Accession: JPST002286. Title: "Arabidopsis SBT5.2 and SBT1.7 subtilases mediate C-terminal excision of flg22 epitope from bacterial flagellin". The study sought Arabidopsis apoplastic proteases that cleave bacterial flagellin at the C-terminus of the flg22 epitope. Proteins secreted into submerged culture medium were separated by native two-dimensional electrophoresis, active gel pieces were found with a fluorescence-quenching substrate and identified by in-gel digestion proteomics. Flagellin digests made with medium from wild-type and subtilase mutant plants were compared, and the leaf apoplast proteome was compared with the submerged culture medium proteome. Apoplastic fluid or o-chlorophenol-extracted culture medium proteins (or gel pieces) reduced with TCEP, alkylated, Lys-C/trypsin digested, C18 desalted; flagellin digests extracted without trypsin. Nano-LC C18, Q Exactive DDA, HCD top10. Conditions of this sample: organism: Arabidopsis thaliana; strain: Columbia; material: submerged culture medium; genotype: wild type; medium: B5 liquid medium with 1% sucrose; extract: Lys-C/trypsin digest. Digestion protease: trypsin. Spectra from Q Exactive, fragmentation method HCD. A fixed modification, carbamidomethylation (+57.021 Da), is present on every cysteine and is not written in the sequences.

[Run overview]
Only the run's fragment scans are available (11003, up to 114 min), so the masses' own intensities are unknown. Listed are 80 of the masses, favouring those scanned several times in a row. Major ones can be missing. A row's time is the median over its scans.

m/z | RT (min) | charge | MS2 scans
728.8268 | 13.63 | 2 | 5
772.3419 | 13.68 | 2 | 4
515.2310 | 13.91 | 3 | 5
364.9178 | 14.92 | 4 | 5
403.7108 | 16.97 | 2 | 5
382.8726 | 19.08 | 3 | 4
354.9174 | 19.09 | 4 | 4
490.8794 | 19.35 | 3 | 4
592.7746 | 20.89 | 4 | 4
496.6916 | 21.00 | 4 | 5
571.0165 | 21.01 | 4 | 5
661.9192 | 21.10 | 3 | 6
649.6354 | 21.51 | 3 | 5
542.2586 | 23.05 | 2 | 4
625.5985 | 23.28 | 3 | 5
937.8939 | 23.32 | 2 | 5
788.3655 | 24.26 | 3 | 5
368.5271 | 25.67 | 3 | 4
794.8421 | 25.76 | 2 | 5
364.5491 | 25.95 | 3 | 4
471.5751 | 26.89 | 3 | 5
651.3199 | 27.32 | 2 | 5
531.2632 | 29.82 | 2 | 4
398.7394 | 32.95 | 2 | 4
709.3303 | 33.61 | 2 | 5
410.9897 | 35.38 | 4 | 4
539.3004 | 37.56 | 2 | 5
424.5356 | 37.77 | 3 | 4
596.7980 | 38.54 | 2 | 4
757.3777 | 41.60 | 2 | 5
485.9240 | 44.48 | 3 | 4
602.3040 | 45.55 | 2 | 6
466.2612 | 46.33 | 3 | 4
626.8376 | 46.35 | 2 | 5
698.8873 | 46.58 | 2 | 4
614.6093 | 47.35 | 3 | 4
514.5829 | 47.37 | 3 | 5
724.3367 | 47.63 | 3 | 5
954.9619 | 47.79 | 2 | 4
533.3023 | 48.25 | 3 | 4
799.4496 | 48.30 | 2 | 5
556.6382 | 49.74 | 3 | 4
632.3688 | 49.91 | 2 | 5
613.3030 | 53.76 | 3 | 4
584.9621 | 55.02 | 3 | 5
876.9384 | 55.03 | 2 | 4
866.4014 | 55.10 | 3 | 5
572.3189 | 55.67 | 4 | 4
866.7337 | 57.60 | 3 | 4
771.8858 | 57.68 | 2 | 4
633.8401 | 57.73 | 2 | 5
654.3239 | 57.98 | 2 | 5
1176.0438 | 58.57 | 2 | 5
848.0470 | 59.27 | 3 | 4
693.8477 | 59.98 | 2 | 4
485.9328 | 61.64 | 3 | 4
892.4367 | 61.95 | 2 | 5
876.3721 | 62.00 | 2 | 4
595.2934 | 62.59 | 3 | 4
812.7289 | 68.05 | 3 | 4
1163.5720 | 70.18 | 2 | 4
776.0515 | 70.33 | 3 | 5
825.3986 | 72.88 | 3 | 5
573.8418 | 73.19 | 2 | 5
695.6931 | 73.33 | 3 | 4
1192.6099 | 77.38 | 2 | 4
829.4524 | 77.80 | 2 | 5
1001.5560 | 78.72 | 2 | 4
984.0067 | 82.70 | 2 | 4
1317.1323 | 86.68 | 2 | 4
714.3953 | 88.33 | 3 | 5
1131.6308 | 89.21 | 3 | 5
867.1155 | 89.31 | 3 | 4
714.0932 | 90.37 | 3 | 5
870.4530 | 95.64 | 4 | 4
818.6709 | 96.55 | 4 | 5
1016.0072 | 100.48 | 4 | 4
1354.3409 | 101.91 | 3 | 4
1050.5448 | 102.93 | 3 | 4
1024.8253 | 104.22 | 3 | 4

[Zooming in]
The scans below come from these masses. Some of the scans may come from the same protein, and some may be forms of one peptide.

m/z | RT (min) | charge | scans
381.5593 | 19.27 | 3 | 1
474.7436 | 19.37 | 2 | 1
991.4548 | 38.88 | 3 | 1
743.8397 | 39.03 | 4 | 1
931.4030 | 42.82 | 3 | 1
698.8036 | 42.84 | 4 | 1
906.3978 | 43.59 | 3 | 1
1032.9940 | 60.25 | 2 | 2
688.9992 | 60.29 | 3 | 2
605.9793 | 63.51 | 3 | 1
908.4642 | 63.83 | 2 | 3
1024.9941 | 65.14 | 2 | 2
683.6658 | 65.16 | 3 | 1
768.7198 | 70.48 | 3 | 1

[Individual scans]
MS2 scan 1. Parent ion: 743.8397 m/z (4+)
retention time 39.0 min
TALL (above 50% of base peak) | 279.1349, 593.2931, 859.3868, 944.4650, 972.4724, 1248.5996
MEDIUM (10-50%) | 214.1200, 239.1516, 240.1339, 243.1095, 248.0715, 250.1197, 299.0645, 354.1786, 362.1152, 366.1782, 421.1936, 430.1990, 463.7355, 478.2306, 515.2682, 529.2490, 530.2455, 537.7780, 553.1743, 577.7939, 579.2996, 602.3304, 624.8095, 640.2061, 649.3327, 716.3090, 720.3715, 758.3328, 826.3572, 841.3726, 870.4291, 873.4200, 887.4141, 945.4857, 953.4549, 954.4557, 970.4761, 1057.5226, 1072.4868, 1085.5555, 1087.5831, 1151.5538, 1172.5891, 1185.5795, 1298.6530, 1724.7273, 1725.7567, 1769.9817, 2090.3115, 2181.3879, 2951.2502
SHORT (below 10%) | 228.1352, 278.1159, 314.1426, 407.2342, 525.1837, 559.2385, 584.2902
First choice: VRCNNGGTIISCNYDPPGNYANQKPY
Match confidence: probable, 90%
From: Pathogenesis-related protein 1 (PRB1, Q9ZNS4, Arabidopsis thaliana)
Marked peaks:
b2-NH3: 239.15
NQ internal: 243.11
SC internal: 248.07
NY-CO internal: 250.12
NY internal: 278.12
y2: 279.13
b5-NH3++: 314.14
SCN internal: 362.12
PPGN internal: 366.18
y3: 407.23
b8-H2O++: 421.19
b8++: 430.20
b9-NH3++: 478.23
b4: 530.25
CNYD internal: 553.17
b11-H2O++: 577.79
y11++: 624.81
y5: 649.33
y6: 720.37
b7: 758.33
b8-H2O: 841.37
b8: 859.39
b9-H2O: 954.46
b9: 972.47
b10: 1085.56
y10: 1151.55
b11: 1172.59
y11: 1248.60

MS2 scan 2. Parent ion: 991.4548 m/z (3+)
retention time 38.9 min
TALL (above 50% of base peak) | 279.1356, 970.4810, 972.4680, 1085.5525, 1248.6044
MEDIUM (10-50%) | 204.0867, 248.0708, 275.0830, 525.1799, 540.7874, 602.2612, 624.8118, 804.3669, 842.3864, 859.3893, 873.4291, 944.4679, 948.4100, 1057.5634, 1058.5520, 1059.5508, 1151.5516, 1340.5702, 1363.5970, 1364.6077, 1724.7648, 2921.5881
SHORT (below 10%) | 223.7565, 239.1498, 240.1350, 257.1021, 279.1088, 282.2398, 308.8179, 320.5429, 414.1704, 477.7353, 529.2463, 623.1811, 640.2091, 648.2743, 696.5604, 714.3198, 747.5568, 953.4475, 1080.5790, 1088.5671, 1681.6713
The same neutral mass as scan 1, at another charge and at about the same time. The peaks in common include that scan's b8, b9, b10, y2, y10, y11 and y11++.
First choice: VRCNNGGTIISCNYDPPGNYANQKPY
Match confidence: possible, 60%
Lower-ranked matches: other - possible, 40%
From: Pathogenesis-related protein 1 (PRB1, Q9ZNS4, Arabidopsis thaliana), if the peptide is right
Marked peaks:
b2-NH3: 239.15
SC internal: 248.07
CN internal: 275.08
y2: 279.14
b9-H2O++: 477.74
SCNY internal: 525.18
PPGNY internal: 529.25
y11++: 624.81
b8: 859.39
b9: 972.47
a10: 1057.56
b10: 1085.55
y10: 1151.55
y11: 1248.60
b15: 1724.76

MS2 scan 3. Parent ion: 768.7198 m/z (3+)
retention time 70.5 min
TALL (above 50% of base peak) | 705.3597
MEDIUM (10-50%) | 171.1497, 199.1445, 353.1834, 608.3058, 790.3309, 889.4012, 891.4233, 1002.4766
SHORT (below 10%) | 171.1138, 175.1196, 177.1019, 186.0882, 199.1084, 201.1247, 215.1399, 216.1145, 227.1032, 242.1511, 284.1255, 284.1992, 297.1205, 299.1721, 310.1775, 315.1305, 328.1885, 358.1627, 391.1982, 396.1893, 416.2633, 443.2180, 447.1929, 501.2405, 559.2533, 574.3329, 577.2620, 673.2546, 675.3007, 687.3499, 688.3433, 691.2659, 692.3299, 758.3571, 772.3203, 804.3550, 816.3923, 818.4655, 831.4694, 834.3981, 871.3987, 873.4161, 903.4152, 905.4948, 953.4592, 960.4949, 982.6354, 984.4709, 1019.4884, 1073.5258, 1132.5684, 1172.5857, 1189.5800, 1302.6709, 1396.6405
First choice: VVEDMTDVILGLQGEPPSNYK
Match confidence: confident, 99%
From: Glycosyl hydrolase family protein (BGLC3, A0A1P8B9U3, Arabidopsis thaliana)
Marked peaks:
LG internal: 171.11
a2: 171.15
QG internal: 186.09
EP-CO internal: 199.11
b2: 199.14
EP internal: 227.10
LQ internal: 242.15
GEP internal: 284.13
ILG internal: 284.20
QGE-H2O internal: 297.12
GLQ internal: 299.17
y2: 310.18
QGE internal: 315.13
b3: 328.19
y6++: 353.18
PPSN internal: 396.19
b4: 443.22
MTDV internal: 447.19
y9-H2O++: 501.24
PPSNY internal: 559.25
y5: 608.31
b6: 675.30
y6-H2O: 687.35
y6: 705.36
b7-H2O: 772.32
b7: 790.33
y7-H2O: 816.39
y7: 834.40
y8-H2O: 873.42
b8: 889.40
y8: 891.42
b9-H2O: 984.47
b9: 1002.48
y9: 1019.49
y10: 1132.57
b11: 1172.59
y11: 1189.58
y12: 1302.67

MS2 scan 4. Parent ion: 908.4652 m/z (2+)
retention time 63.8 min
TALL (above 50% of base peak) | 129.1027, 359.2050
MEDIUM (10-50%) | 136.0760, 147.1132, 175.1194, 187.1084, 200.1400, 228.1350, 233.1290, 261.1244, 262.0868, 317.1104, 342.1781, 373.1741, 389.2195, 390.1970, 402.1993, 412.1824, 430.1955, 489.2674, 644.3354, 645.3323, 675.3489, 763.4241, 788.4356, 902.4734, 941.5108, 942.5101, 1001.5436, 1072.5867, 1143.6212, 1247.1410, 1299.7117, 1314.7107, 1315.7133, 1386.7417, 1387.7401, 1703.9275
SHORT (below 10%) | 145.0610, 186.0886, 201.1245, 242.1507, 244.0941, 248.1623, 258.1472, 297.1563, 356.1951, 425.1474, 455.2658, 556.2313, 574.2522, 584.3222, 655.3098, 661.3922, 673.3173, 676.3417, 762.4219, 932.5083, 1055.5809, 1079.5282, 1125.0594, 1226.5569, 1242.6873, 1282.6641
First choice: SGGDLSGVAAVNLWVNEK
Match confidence: confident, 99%
From: Pathogenesis-related protein 1 (PRB1, Q9ZNS4, Arabidopsis thaliana)
Marked peaks:
y1-H2O: 129.10
b2: 145.06
y1: 147.11
GVA internal: 228.14
VAA internal: 242.15
y2-H2O: 258.15
b4: 317.11
AAVN internal: 356.20
y3-NH3: 373.17
y3: 390.20
a5: 402.20
b5-H2O: 412.18
b5: 430.20
y4: 489.27
b7: 574.25
b8-H2O: 655.31
b8: 673.32
y5: 675.35
y6: 788.44
y7: 902.47
y8: 1001.54
y9: 1072.59
y10: 1143.62
y11: 1242.69
y12: 1299.71
y13: 1386.74
y13 13C: 1387.74

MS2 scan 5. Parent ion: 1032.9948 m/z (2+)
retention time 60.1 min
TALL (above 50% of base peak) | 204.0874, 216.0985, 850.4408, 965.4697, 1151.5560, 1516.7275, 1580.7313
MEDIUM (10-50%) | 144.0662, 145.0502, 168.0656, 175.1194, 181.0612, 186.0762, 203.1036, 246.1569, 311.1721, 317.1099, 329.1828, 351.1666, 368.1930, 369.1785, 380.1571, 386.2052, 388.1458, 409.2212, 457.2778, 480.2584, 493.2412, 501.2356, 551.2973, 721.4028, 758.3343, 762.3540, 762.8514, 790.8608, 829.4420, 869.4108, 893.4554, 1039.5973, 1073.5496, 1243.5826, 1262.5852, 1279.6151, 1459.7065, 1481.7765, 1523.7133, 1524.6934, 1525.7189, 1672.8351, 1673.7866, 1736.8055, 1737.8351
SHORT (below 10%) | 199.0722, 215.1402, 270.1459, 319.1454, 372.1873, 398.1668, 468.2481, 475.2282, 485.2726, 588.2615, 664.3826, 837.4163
First choice: SQIGVGPM(ox)QWDEGLAAYAR
Match confidence: confident, 99%
From: Pathogenesis-related protein 1 (PRB1, Q9ZNS4, Arabidopsis thaliana)
Marked peaks:
y1: 175.12
b2-NH3: 199.07
b2: 216.10
y2: 246.16
b3-H2O: 311.17
b3: 329.18
b4-H2O: 368.19
b4-NH3: 369.18
b4: 386.21
y3: 409.22
a5: 457.28
b5-NH3: 468.25
y4: 480.26
b5: 485.27
y5: 551.30
y6: 664.38
y7: 721.40
y13++: 762.35
y13++ 13C: 762.85
y14++: 790.86
y8: 850.44
y9: 965.47
y10: 1151.56
y11-NH3: 1262.59
y11: 1279.62
y13-CH4SO: 1459.71
y14-CH4SO: 1516.73
y13: 1523.71
y14: 1580.73
y16: 1736.81

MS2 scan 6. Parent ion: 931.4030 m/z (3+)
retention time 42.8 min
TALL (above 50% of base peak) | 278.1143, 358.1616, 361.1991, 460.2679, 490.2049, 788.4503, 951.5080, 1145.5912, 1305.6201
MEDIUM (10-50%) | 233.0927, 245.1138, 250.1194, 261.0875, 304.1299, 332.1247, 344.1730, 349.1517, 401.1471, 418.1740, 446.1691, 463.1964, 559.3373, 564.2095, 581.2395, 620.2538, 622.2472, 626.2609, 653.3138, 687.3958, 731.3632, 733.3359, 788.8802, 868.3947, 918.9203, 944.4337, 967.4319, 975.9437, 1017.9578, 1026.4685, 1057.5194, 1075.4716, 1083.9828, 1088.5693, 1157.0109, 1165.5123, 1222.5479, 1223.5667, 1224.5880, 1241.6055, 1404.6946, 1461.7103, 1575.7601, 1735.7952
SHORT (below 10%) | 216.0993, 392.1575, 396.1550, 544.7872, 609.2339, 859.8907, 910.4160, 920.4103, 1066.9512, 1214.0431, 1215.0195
First choice: ANYNYDTNTCNGVCGHYTQVVWR
Match confidence: confident, 99%
From: Pathogenesis-related protein 1 (PRB1, Q9ZNS4, Arabidopsis thaliana)
Marked peaks:
TN internal: 216.10
NY-CO internal: 250.12
NY internal: 278.11
b3-NH3: 332.12
y2-NH3: 344.17
b3: 349.15
y2: 361.20
NYN internal: 392.16
b4-NH3: 446.17
y3: 460.27
b4: 463.20
y8++: 544.79
y4: 559.34
b5-NH3: 609.23
b5: 626.26
y10++: 653.31
y5: 687.40
y12++: 731.36
y6: 788.45
y14-NH3++: 859.89
y14++: 868.39
y15-NH3++: 910.42
y15++: 918.92
y7: 951.51
y16-NH3++: 967.43
y16++: 975.94
y17-NH3++: 1017.96
y17++: 1026.47
y18-NH3++: 1075.47
y18++: 1083.98
y8: 1088.57
y9: 1145.59
y19-NH3++: 1157.01
y19++: 1165.51
y10: 1305.62
y11: 1404.69
y12: 1461.71
y13: 1575.76
y14: 1735.80

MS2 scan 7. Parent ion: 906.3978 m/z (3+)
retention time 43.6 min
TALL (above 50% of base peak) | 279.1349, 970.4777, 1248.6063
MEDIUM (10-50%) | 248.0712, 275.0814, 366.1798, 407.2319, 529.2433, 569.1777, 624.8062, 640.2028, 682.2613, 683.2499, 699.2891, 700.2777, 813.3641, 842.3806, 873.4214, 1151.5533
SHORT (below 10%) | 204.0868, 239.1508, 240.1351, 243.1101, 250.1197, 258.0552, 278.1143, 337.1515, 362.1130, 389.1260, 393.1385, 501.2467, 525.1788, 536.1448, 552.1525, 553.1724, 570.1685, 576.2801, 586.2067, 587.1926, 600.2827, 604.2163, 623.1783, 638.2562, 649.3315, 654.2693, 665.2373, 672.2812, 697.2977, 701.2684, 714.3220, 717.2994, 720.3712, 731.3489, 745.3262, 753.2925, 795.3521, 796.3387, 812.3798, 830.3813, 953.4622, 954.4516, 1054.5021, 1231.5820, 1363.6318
Relative to scan 1, the neutral mass is about 255.16 Da lighter. Recurring here: scan 1's y2, y3, y5, y6, y10, y11 and y11++. Shifted by that mass: that scan's b4 to 275.08 (b2 here), b8 to 604.22 (b6 here), b9 to 717.30 (b7 here), b10 to 830.38 (b8 here).
First choice: CNNGGTIISCNYDPPGNYANQKPY
Match confidence: confident, 99%
From: Pathogenesis-related protein 1 (PRB1, Q9ZNS4, Arabidopsis thaliana)
Marked peaks:
NQ internal: 243.11
SC internal: 248.07
NY-CO internal: 250.12
b2-NH3: 258.06
b2: 275.08
NY internal: 278.11
y2: 279.13
SCN internal: 362.11
PPGN internal: 366.18
b3: 389.13
NYD internal: 393.14
y3: 407.23
SCNY internal: 525.18
PPGNY internal: 529.24
CNYD internal: 553.17
y10++: 576.28
b6-H2O: 586.21
b6-NH3: 587.19
PPGNYA internal: 600.28
b6: 604.22
y11++: 624.81
y5: 649.33
b7-H2O: 699.29
b7-NH3: 700.28
b7: 717.30
y6: 720.37
b8-H2O: 812.38
b8-NH3: 813.36
b8: 830.38
y9: 1054.50
y10: 1151.55
y11-NH3: 1231.58
y11: 1248.61
y12: 1363.63

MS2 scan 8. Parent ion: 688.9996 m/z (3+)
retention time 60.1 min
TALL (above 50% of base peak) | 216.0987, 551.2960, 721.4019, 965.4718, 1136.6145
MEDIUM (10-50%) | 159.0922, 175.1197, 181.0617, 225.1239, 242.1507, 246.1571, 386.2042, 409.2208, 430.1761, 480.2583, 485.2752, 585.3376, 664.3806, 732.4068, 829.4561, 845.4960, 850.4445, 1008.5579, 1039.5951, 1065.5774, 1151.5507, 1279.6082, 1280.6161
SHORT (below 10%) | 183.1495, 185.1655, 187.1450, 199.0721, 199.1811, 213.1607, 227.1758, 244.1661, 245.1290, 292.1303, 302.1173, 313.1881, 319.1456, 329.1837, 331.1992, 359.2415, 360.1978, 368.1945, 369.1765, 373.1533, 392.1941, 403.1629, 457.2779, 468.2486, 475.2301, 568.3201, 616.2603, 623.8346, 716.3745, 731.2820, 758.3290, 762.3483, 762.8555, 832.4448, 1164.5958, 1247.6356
The same neutral mass as scan 5, in a different charge state and at about the same time. Recurring here: that scan's y5, y6, y7, y8, y9, y10, y11 and y13++.
First choice: SQIGVGPM(ox)QWDEGLAAYAR
Match confidence: confident, 99%
From: Pathogenesis-related protein 1 (PRB1, Q9ZNS4, Arabidopsis thaliana)
Marked peaks:
immonium W: 159.09
y1: 175.12
b2-NH3: 199.07
b2: 216.10
y2: 246.16
WD internal: 302.12
b3: 329.18
b4-H2O: 368.19
b4-NH3: 369.18
PM(ox)Q internal: 373.15
b4: 386.20
y3-NH3: 392.19
y3: 409.22
QWD internal: 430.18
a5: 457.28
b5-NH3: 468.25
y4: 480.26
b5: 485.28
y5: 551.30
y6: 664.38
y7: 721.40
y13++: 762.35
y13++ 13C: 762.86
y8: 850.44
y9: 965.47
y10: 1151.55
y11: 1279.61
y11 13C: 1280.62
Another precursor seems to contribute: LQAGYLFPEIAR [z=2] - b2 242.15, b3 313.19, y3 359.24, y5 585.34, y6 732.41, y7 845.50, y8 1008.56, y9 1065.58, y10 1136.61

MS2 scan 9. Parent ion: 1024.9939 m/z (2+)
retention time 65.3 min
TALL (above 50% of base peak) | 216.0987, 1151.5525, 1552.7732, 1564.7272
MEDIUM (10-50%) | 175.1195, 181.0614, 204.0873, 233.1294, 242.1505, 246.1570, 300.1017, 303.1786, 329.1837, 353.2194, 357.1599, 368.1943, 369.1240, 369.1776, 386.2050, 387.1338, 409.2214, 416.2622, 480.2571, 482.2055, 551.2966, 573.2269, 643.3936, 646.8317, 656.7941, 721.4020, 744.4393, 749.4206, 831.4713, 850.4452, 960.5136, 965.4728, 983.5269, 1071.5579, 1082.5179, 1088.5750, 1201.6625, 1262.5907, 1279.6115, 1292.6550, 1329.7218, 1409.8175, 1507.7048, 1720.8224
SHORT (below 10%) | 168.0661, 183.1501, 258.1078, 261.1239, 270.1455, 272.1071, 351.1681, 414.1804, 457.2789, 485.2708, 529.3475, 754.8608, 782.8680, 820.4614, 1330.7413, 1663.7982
Relative to scan 5, this peptide measures about 16.00 Da lighter. Shared peaks include that scan's y3, y4, y5, y7, y8, y9, y10 and y11. Moved by the same mass, divided by the ion's charge: that scan's y13 to 1507.70, y14 to 1564.73, y14++ to 782.87, y16 to 1720.82.
First choice: SQIGVGPMQWDEGLAAYAR
Match confidence: confident, 99%
From: Pathogenesis-related protein 1 (PRB1, Q9ZNS4, Arabidopsis thaliana)
Marked peaks:
y1: 175.12
b2: 216.10
QI internal: 242.15
y2: 246.16
b3: 329.18
PMQ internal: 357.16
b4-H2O: 368.19
b4-NH3: 369.18
b4: 386.21
y3: 409.22
GPMQ internal: 414.18
a5: 457.28
y4: 480.26
b5: 485.27
y5: 551.30
y7: 721.40
y14++: 782.87
y8: 850.45
y9: 965.47
y10: 1151.55
y11-NH3: 1262.59
y11: 1279.61
y13: 1507.70
y14: 1564.73
y15: 1663.80
y16: 1720.82

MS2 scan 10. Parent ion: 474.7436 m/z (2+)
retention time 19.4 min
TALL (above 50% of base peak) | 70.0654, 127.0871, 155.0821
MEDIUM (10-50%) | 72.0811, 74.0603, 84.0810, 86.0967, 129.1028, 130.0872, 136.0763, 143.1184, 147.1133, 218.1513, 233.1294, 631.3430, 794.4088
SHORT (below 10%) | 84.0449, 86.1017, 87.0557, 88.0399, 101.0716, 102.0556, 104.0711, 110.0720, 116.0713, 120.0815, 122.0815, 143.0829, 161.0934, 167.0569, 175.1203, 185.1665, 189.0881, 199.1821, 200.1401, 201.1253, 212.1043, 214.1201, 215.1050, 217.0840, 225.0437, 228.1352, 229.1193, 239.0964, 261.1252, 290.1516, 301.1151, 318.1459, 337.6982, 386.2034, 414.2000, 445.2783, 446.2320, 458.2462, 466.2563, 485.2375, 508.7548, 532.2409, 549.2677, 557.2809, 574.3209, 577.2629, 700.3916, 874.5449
First choice: GPYGENLAK
Match confidence: confident, 99%
From: Pathogenesis-related protein 1 (PRB1, Q9ZNS4, Arabidopsis thaliana)
Marked peaks:
immonium P: 70.07
immonium E-H2O: 84.04
immonium K-NH3: 84.08
immonium L/I: 86.10
immonium N: 87.06
immonium E: 102.06
a2: 127.09
y1-H2O: 129.10
y1-NH3: 130.09
immonium Y: 136.08
y1: 147.11
b2: 155.08
y2-H2O: 200.14
y2-NH3: 201.13
y2: 218.15
NL internal: 228.14
PY-CO internal: 233.13
PY internal: 261.13
a3: 290.15
GEN internal: 301.12
b3: 318.15
GENL internal: 414.20
y4: 445.28
y8++: 446.23
y5: 574.32
y6: 631.34
y7: 794.41

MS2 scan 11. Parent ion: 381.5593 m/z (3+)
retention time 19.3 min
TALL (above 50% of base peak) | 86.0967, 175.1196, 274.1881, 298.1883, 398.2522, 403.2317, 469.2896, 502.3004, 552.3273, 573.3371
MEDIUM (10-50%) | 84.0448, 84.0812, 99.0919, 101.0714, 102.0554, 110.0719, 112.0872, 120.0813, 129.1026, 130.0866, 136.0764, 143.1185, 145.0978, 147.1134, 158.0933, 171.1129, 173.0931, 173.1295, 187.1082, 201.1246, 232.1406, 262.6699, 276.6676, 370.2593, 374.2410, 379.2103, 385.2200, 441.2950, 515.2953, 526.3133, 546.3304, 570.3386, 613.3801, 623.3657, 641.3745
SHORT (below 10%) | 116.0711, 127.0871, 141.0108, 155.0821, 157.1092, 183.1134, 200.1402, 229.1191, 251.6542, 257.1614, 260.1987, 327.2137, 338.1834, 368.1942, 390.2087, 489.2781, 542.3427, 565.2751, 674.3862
First choice: RIGAATAVEVR
Match confidence: confident, 99%
From: Glycosyl hydrolase family protein (BGLC3, A0A1P8B9U3, Arabidopsis thaliana)
Marked peaks:
immonium E-H2O: 84.04
immonium L/I: 86.10
immonium E: 102.06
immonium R-NH3: 112.09
b2-NH3++: 127.09
IG-CO internal: 143.12
AT-CO internal: 145.10
AT-H2O internal: 155.08
y1-H2O: 157.11
y1-NH3: 158.09
IG internal: 171.11
AT internal: 173.09
y1: 175.12
VE-CO internal: 201.12
VE internal: 229.12
y4++: 251.65
y2-NH3: 257.16
y2: 274.19
b6-H2O++: 276.67
b3: 327.21
a4: 370.26
y3-H2O: 385.22
b4: 398.25
y3: 403.23
a5: 441.30
b5: 469.29
y4: 502.30
a6: 542.34
b6-H2O: 552.33
b6: 570.34
y5: 573.34
a7: 613.38
b7-H2O: 623.37
b7: 641.37
y6: 674.39

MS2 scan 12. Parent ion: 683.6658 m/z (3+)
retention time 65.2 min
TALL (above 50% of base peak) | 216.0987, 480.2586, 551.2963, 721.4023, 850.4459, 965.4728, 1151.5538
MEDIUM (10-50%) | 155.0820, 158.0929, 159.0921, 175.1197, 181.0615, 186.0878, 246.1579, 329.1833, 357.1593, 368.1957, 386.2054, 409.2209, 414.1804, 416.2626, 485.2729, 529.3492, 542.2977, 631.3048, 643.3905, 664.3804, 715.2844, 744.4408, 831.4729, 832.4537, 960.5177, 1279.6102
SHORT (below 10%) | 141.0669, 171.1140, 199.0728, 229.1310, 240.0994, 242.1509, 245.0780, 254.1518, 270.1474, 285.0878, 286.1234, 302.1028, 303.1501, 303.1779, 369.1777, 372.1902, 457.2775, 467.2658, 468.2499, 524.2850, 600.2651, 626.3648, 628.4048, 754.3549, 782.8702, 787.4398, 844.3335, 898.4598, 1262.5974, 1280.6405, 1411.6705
The same neutral mass as scan 9, in a different charge state and at about the same time. Recurring here: scan 9's y4, y5, y7, y8, y9, y10, y11 and y14++.
First choice: SQIGVGPMQWDEGLAAYAR
Match confidence: confident, 99%
From: Pathogenesis-related protein 1 (PRB1, Q9ZNS4, Arabidopsis thaliana)
Marked peaks:
GP internal: 155.08
y1-NH3: 158.09
immonium W: 159.09
IG internal: 171.11
y1: 175.12
b2-NH3: 199.07
b2: 216.10
y2-NH3: 229.13
QI internal: 242.15
DE internal: 245.08
y2: 246.16
VGP internal: 254.15
GPM internal: 286.12
b3: 329.18
PMQ internal: 357.16
b4-H2O: 368.20
b4-NH3: 369.18
b4: 386.21
y3: 409.22
GPMQ internal: 414.18
a5: 457.28
b5-H2O: 467.27
b5-NH3: 468.25
y4: 480.26
b5: 485.27
b6-H2O: 524.29
b6: 542.30
y5: 551.30
y11-H2O++: 631.30
y6: 664.38
y7: 721.40
y13++: 754.35
y14++: 782.87
y8: 850.45
y9: 965.47
y10: 1151.55
y11: 1279.61

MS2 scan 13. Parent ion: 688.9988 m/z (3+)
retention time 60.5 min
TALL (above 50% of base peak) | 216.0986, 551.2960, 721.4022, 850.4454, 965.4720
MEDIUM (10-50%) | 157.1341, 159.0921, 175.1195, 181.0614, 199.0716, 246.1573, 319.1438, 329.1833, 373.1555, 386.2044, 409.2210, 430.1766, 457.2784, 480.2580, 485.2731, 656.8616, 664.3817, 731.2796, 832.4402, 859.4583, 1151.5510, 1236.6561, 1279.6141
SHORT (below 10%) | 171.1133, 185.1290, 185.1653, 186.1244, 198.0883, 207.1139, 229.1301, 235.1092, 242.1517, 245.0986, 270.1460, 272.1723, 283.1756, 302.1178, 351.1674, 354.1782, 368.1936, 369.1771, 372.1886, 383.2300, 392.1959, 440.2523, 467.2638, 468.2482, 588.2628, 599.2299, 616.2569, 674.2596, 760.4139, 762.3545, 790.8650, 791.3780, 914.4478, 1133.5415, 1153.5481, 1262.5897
Same neutral mass as scan 5, at another charge and at about the same time. The peaks in common include scan 5's y6, y7, y8, y9, y10, y11, y13++ and y14++.
First choice: SQIGVGPM(ox)QWDEGLAAYAR
Match confidence: confident, 99%
From: Pathogenesis-related protein 1 (PRB1, Q9ZNS4, Arabidopsis thaliana)
Marked peaks:
LA-CO internal: 157.13
immonium W: 159.09
IG internal: 171.11
y1: 175.12
LA internal: 185.13
b2-H2O: 198.09
b2-NH3: 199.07
AY-CO internal: 207.11
b2: 216.10
y2-NH3: 229.13
AY internal: 235.11
QI internal: 242.15
PM(ox) internal: 245.10
y2: 246.16
GPM(ox) internal: 302.12
b3: 329.18
b4-H2O: 368.19
b4-NH3: 369.18
PM(ox)Q internal: 373.16
b4: 386.20
y3-NH3: 392.20
y3: 409.22
QWD internal: 430.18
a5: 457.28
b5-H2O: 467.26
b5-NH3: 468.25
y4: 480.26
b5: 485.27
y5: 551.30
y6: 664.38
PM(ox)QWD internal: 674.26
y7: 721.40
y13++: 762.35
y14++: 790.87
y8-H2O: 832.44
y8: 850.45
b9: 914.45
y9: 965.47
y10-H2O: 1133.54
y10: 1151.55
y11-NH3: 1262.59
y11: 1279.61

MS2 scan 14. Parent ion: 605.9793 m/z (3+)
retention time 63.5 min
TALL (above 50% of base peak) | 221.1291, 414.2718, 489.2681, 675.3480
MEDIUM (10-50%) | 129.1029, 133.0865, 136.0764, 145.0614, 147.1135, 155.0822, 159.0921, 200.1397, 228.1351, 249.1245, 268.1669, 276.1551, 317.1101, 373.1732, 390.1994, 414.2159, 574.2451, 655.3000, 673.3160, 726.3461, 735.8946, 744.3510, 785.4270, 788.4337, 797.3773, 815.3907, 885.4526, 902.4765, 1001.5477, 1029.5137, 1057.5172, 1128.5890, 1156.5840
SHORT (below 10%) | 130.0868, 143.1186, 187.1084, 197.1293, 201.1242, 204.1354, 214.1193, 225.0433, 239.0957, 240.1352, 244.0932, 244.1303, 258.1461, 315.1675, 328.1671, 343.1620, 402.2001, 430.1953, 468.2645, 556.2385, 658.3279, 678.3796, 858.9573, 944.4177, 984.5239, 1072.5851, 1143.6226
Same neutral mass as scan 4, in a different charge state and at about the same time. Recurring here: scan 4's y3, y4, y5, y6, y7, y8, y9 and y10.
First choice: SGGDLSGVAAVNLWVNEK
Match confidence: confident, 99%
From: Pathogenesis-related protein 1 (PRB1, Q9ZNS4, Arabidopsis thaliana)
Marked peaks:
y1-H2O: 129.10
y1-NH3: 130.09
b2: 145.06
y1: 147.11
immonium W: 159.09
NL-CO internal: 200.14
LS internal: 201.12
VN internal: 214.12
NL internal: 228.14
NE internal: 244.09
SGV internal: 244.13
y2-H2O: 258.15
y2: 276.16
SGVA internal: 315.17
b4: 317.11
VNE internal: 343.16
y3-NH3: 373.17
y3: 390.20
a5: 402.20
NLW internal: 414.22
b5: 430.20
y4: 489.27
b7-H2O: 556.24
b7: 574.25
b8-H2O: 655.30
y5-NH3: 658.33
b8: 673.32
y5: 675.35
b9-H2O: 726.35
b9: 744.35
y6: 788.43
b10-H2O: 797.38
b10: 815.39
y7-NH3: 885.45
y7: 902.48
y8-NH3: 984.52
y8: 1001.55
y9: 1072.59
y10: 1143.62

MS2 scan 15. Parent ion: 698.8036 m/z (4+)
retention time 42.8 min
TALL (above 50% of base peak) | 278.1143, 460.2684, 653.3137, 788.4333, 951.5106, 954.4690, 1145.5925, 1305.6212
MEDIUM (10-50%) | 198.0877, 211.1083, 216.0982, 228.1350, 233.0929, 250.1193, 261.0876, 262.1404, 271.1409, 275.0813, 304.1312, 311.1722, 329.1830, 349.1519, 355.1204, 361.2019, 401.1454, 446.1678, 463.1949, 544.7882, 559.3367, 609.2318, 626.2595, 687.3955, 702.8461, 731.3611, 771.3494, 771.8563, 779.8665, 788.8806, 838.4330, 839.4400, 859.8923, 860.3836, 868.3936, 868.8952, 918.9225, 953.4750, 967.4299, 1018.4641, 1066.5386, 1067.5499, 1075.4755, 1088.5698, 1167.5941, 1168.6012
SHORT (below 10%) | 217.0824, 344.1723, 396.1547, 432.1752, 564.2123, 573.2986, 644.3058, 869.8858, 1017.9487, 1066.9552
Same neutral mass as scan 6, in a different charge state and at about the same time. The peaks in common include that scan's y8, y8++, y9, y10, y10++, y12++, y14++ and y15++.
First choice: ANYNYDTNTCNGVCGHYTQVVWR
Match confidence: confident, 99%
From: Pathogenesis-related protein 1 (PRB1, Q9ZNS4, Arabidopsis thaliana)
Marked peaks:
TN-H2O internal: 198.09
TN internal: 216.10
DT internal: 217.08
QV internal: 228.14
NY-CO internal: 250.12
NGV internal: 271.14
CN internal: 275.08
NY internal: 278.11
TQV-H2O internal: 311.17
TQV internal: 329.18
y2-NH3: 344.17
b3: 349.15
CGH internal: 355.12
y2: 361.20
DTNT internal: 432.18
b4-NH3: 446.17
y3: 460.27
b4: 463.19
y8++: 544.79
y4: 559.34
y9++: 573.30
b5-NH3: 609.23
b5: 626.26
y10-H2O++: 644.31
y10++: 653.31
y5: 687.40
y11++: 702.85
y12++: 731.36
y13-NH3++: 779.87
y14-NH3++: 859.89
y14++: 868.39
y14++ 13C: 868.90
y15++: 918.92
y7: 951.51
y16-NH3++: 967.43
y17-NH3++: 1017.95
y18-NH3++: 1075.48
y8: 1088.57
y9: 1145.59
y10: 1305.62

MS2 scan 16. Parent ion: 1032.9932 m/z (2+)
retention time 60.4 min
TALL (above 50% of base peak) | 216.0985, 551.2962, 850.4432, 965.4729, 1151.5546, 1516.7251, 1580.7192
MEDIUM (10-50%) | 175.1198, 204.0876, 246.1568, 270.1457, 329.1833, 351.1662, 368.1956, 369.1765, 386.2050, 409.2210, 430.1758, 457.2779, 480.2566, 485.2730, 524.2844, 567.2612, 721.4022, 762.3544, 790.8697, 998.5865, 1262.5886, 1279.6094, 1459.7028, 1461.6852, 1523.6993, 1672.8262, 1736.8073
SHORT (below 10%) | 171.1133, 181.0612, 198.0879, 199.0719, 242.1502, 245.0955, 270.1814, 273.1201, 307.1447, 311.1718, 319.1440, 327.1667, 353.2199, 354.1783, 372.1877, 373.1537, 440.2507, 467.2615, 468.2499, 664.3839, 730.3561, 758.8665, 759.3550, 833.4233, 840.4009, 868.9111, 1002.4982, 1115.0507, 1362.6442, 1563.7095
The same neutral mass as scan 13, at another charge and at about the same time. The peaks in common include that scan's y6, y7, y8, y9, y10, y11, y13++ and y14++.
First choice: SQIGVGPM(ox)QWDEGLAAYAR
Match confidence: confident, 99%
From: Pathogenesis-related protein 1 (PRB1, Q9ZNS4, Arabidopsis thaliana)
Marked peaks:
IG internal: 171.11
y1: 175.12
b2-H2O: 198.09
b2-NH3: 199.07
b2: 216.10
QI internal: 242.15
PM(ox) internal: 245.10
y2: 246.16
IGV internal: 270.18
b3-H2O: 311.17
b3: 329.18
b4-H2O: 368.20
b4-NH3: 369.18
PM(ox)Q internal: 373.15
b4: 386.21
y3: 409.22
QWD internal: 430.18
a5: 457.28
b5-H2O: 467.26
b5-NH3: 468.25
y4: 480.26
b5: 485.27
b6-H2O: 524.28
y5: 551.30
y6: 664.38
y7: 721.40
y13-CH4SO++: 730.36
y14-CH4SO++: 758.87
y13++: 762.35
y14++: 790.87
y8-NH3: 833.42
y15++: 840.40
y8: 850.44
y16++: 868.91
y9: 965.47
y10: 1151.55
y11-NH3: 1262.59
y11: 1279.61
y12-CH4SO: 1362.64
y13-CH4SO: 1459.70
y14-CH4SO: 1516.73
y13: 1523.70
y14-NH3: 1563.71
y14: 1580.72
y16: 1736.81

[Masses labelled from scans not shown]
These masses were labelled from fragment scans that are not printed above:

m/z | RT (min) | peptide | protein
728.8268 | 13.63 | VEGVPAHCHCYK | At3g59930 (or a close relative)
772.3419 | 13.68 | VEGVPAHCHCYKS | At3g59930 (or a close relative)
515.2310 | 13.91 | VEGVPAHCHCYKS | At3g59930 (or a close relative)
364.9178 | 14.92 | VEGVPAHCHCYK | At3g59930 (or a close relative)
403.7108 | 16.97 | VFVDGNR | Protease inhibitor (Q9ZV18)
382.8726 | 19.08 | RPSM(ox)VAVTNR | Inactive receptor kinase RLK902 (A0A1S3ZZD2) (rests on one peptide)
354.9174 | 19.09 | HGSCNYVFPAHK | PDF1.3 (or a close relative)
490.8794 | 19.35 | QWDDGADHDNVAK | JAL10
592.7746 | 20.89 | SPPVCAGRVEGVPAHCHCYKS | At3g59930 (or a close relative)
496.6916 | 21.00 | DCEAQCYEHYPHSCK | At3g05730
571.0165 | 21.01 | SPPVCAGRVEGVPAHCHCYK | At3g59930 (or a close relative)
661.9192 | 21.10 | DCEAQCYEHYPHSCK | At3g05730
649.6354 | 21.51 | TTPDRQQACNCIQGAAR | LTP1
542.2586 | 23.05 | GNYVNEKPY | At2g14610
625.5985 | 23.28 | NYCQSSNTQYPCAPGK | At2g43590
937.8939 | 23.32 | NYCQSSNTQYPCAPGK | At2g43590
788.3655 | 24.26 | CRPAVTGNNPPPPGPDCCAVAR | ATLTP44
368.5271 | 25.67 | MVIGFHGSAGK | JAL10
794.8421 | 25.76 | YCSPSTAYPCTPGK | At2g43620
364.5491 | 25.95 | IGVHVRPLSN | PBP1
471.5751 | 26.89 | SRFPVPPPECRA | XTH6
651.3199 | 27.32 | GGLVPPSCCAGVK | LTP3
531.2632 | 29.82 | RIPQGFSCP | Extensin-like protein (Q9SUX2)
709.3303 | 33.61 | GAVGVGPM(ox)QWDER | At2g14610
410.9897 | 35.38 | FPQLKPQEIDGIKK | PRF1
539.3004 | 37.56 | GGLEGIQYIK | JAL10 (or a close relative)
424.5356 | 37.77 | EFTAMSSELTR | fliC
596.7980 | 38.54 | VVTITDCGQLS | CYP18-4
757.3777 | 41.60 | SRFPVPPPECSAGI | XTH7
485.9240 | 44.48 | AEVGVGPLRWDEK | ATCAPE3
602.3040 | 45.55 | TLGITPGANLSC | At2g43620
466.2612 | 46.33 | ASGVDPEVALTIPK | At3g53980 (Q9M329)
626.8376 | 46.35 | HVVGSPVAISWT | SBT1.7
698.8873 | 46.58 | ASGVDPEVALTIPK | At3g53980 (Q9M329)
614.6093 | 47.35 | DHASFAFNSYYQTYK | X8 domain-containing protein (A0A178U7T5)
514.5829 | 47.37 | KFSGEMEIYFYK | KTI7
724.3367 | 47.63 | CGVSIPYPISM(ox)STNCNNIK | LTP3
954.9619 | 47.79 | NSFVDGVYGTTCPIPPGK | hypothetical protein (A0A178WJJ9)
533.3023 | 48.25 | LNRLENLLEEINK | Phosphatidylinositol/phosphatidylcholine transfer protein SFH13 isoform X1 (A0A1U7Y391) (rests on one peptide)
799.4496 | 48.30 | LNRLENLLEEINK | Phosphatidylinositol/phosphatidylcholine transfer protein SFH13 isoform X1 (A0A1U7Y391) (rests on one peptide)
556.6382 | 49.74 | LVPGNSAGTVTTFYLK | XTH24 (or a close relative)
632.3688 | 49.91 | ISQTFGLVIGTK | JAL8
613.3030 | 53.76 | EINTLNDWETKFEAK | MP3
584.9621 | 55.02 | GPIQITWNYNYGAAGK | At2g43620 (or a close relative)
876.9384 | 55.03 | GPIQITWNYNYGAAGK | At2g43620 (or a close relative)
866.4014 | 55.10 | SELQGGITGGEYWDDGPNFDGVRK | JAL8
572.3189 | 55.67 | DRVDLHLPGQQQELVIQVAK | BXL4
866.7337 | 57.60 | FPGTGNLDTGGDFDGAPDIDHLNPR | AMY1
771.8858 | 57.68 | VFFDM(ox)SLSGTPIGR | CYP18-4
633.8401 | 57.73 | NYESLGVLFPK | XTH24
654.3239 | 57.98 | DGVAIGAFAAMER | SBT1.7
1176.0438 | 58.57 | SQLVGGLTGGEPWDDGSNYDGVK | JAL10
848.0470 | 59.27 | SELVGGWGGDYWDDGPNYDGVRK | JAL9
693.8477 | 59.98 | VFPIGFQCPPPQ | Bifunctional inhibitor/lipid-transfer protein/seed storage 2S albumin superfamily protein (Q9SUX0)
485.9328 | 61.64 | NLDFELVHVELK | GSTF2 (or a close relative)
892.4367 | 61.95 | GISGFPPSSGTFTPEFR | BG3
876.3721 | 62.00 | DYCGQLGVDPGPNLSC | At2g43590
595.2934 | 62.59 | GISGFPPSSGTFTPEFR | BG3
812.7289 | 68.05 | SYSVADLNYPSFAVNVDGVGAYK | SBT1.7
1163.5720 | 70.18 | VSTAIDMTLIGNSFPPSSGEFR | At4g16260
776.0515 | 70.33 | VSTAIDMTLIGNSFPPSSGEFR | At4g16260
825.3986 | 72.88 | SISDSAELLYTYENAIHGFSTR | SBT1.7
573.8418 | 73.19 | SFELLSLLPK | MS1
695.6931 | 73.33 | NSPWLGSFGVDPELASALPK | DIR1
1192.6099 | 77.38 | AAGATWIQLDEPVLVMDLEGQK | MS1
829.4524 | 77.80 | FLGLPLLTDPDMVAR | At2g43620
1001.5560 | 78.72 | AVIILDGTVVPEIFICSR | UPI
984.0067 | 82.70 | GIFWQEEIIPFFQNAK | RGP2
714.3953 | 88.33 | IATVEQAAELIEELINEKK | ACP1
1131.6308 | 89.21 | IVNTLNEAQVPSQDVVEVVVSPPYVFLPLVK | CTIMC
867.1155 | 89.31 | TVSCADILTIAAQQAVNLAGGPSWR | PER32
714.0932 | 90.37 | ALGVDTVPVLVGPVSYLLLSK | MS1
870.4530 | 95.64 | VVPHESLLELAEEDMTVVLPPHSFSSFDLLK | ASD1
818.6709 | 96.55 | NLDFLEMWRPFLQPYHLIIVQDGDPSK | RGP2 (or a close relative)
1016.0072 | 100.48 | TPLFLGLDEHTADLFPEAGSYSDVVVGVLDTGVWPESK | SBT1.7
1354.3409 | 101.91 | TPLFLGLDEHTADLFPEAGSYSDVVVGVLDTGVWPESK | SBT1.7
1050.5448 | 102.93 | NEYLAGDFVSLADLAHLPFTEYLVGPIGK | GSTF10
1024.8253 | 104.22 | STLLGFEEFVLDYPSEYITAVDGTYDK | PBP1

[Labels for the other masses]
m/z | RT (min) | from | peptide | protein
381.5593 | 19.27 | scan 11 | RIGAATAVEVR | BGLC3
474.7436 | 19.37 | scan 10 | GPYGENLAK | PRB1
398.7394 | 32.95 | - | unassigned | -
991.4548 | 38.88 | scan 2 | VRCNNGGTIISCNYDPPGNYANQKPY (uncertain) | PRB1, if the peptide is right
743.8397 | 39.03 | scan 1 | VRCNNGGTIISCNYDPPGNYANQKPY | PRB1
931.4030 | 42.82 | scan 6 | ANYNYDTNTCNGVCGHYTQVVWR | PRB1
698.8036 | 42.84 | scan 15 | ANYNYDTNTCNGVCGHYTQVVWR | PRB1
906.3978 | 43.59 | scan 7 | CNNGGTIISCNYDPPGNYANQKPY | PRB1
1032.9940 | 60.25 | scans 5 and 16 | SQIGVGPM(ox)QWDEGLAAYAR | PRB1
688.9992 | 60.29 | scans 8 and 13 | SQIGVGPM(ox)QWDEGLAAYAR | PRB1
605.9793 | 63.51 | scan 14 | SGGDLSGVAAVNLWVNEK | PRB1
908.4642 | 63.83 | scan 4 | SGGDLSGVAAVNLWVNEK | PRB1
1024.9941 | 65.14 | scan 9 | SQIGVGPMQWDEGLAAYAR | PRB1
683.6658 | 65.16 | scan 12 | SQIGVGPMQWDEGLAAYAR | PRB1
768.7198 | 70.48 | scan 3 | VVEDMTDVILGLQGEPPSNYK | BGLC3
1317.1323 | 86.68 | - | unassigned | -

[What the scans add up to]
- Scans 1, 4, 5, 6, 7, 8, 9, 10, 12, 13, 14, 15 and 16: 6 peptides of Pathogenesis-related protein 1 (PRB1, Q9ZNS4, Arabidopsis thaliana). These scans cover residues 42-60, 77-126 and 136-161 of its 161 residues. Scan 2 may belong here too.
- Scans 3 and 11: 2 peptides of Glycosyl hydrolase family protein (BGLC3, A0A1P8B9U3, Arabidopsis thaliana). These scans cover residues 168-178 and 211-231 of its 682 residues.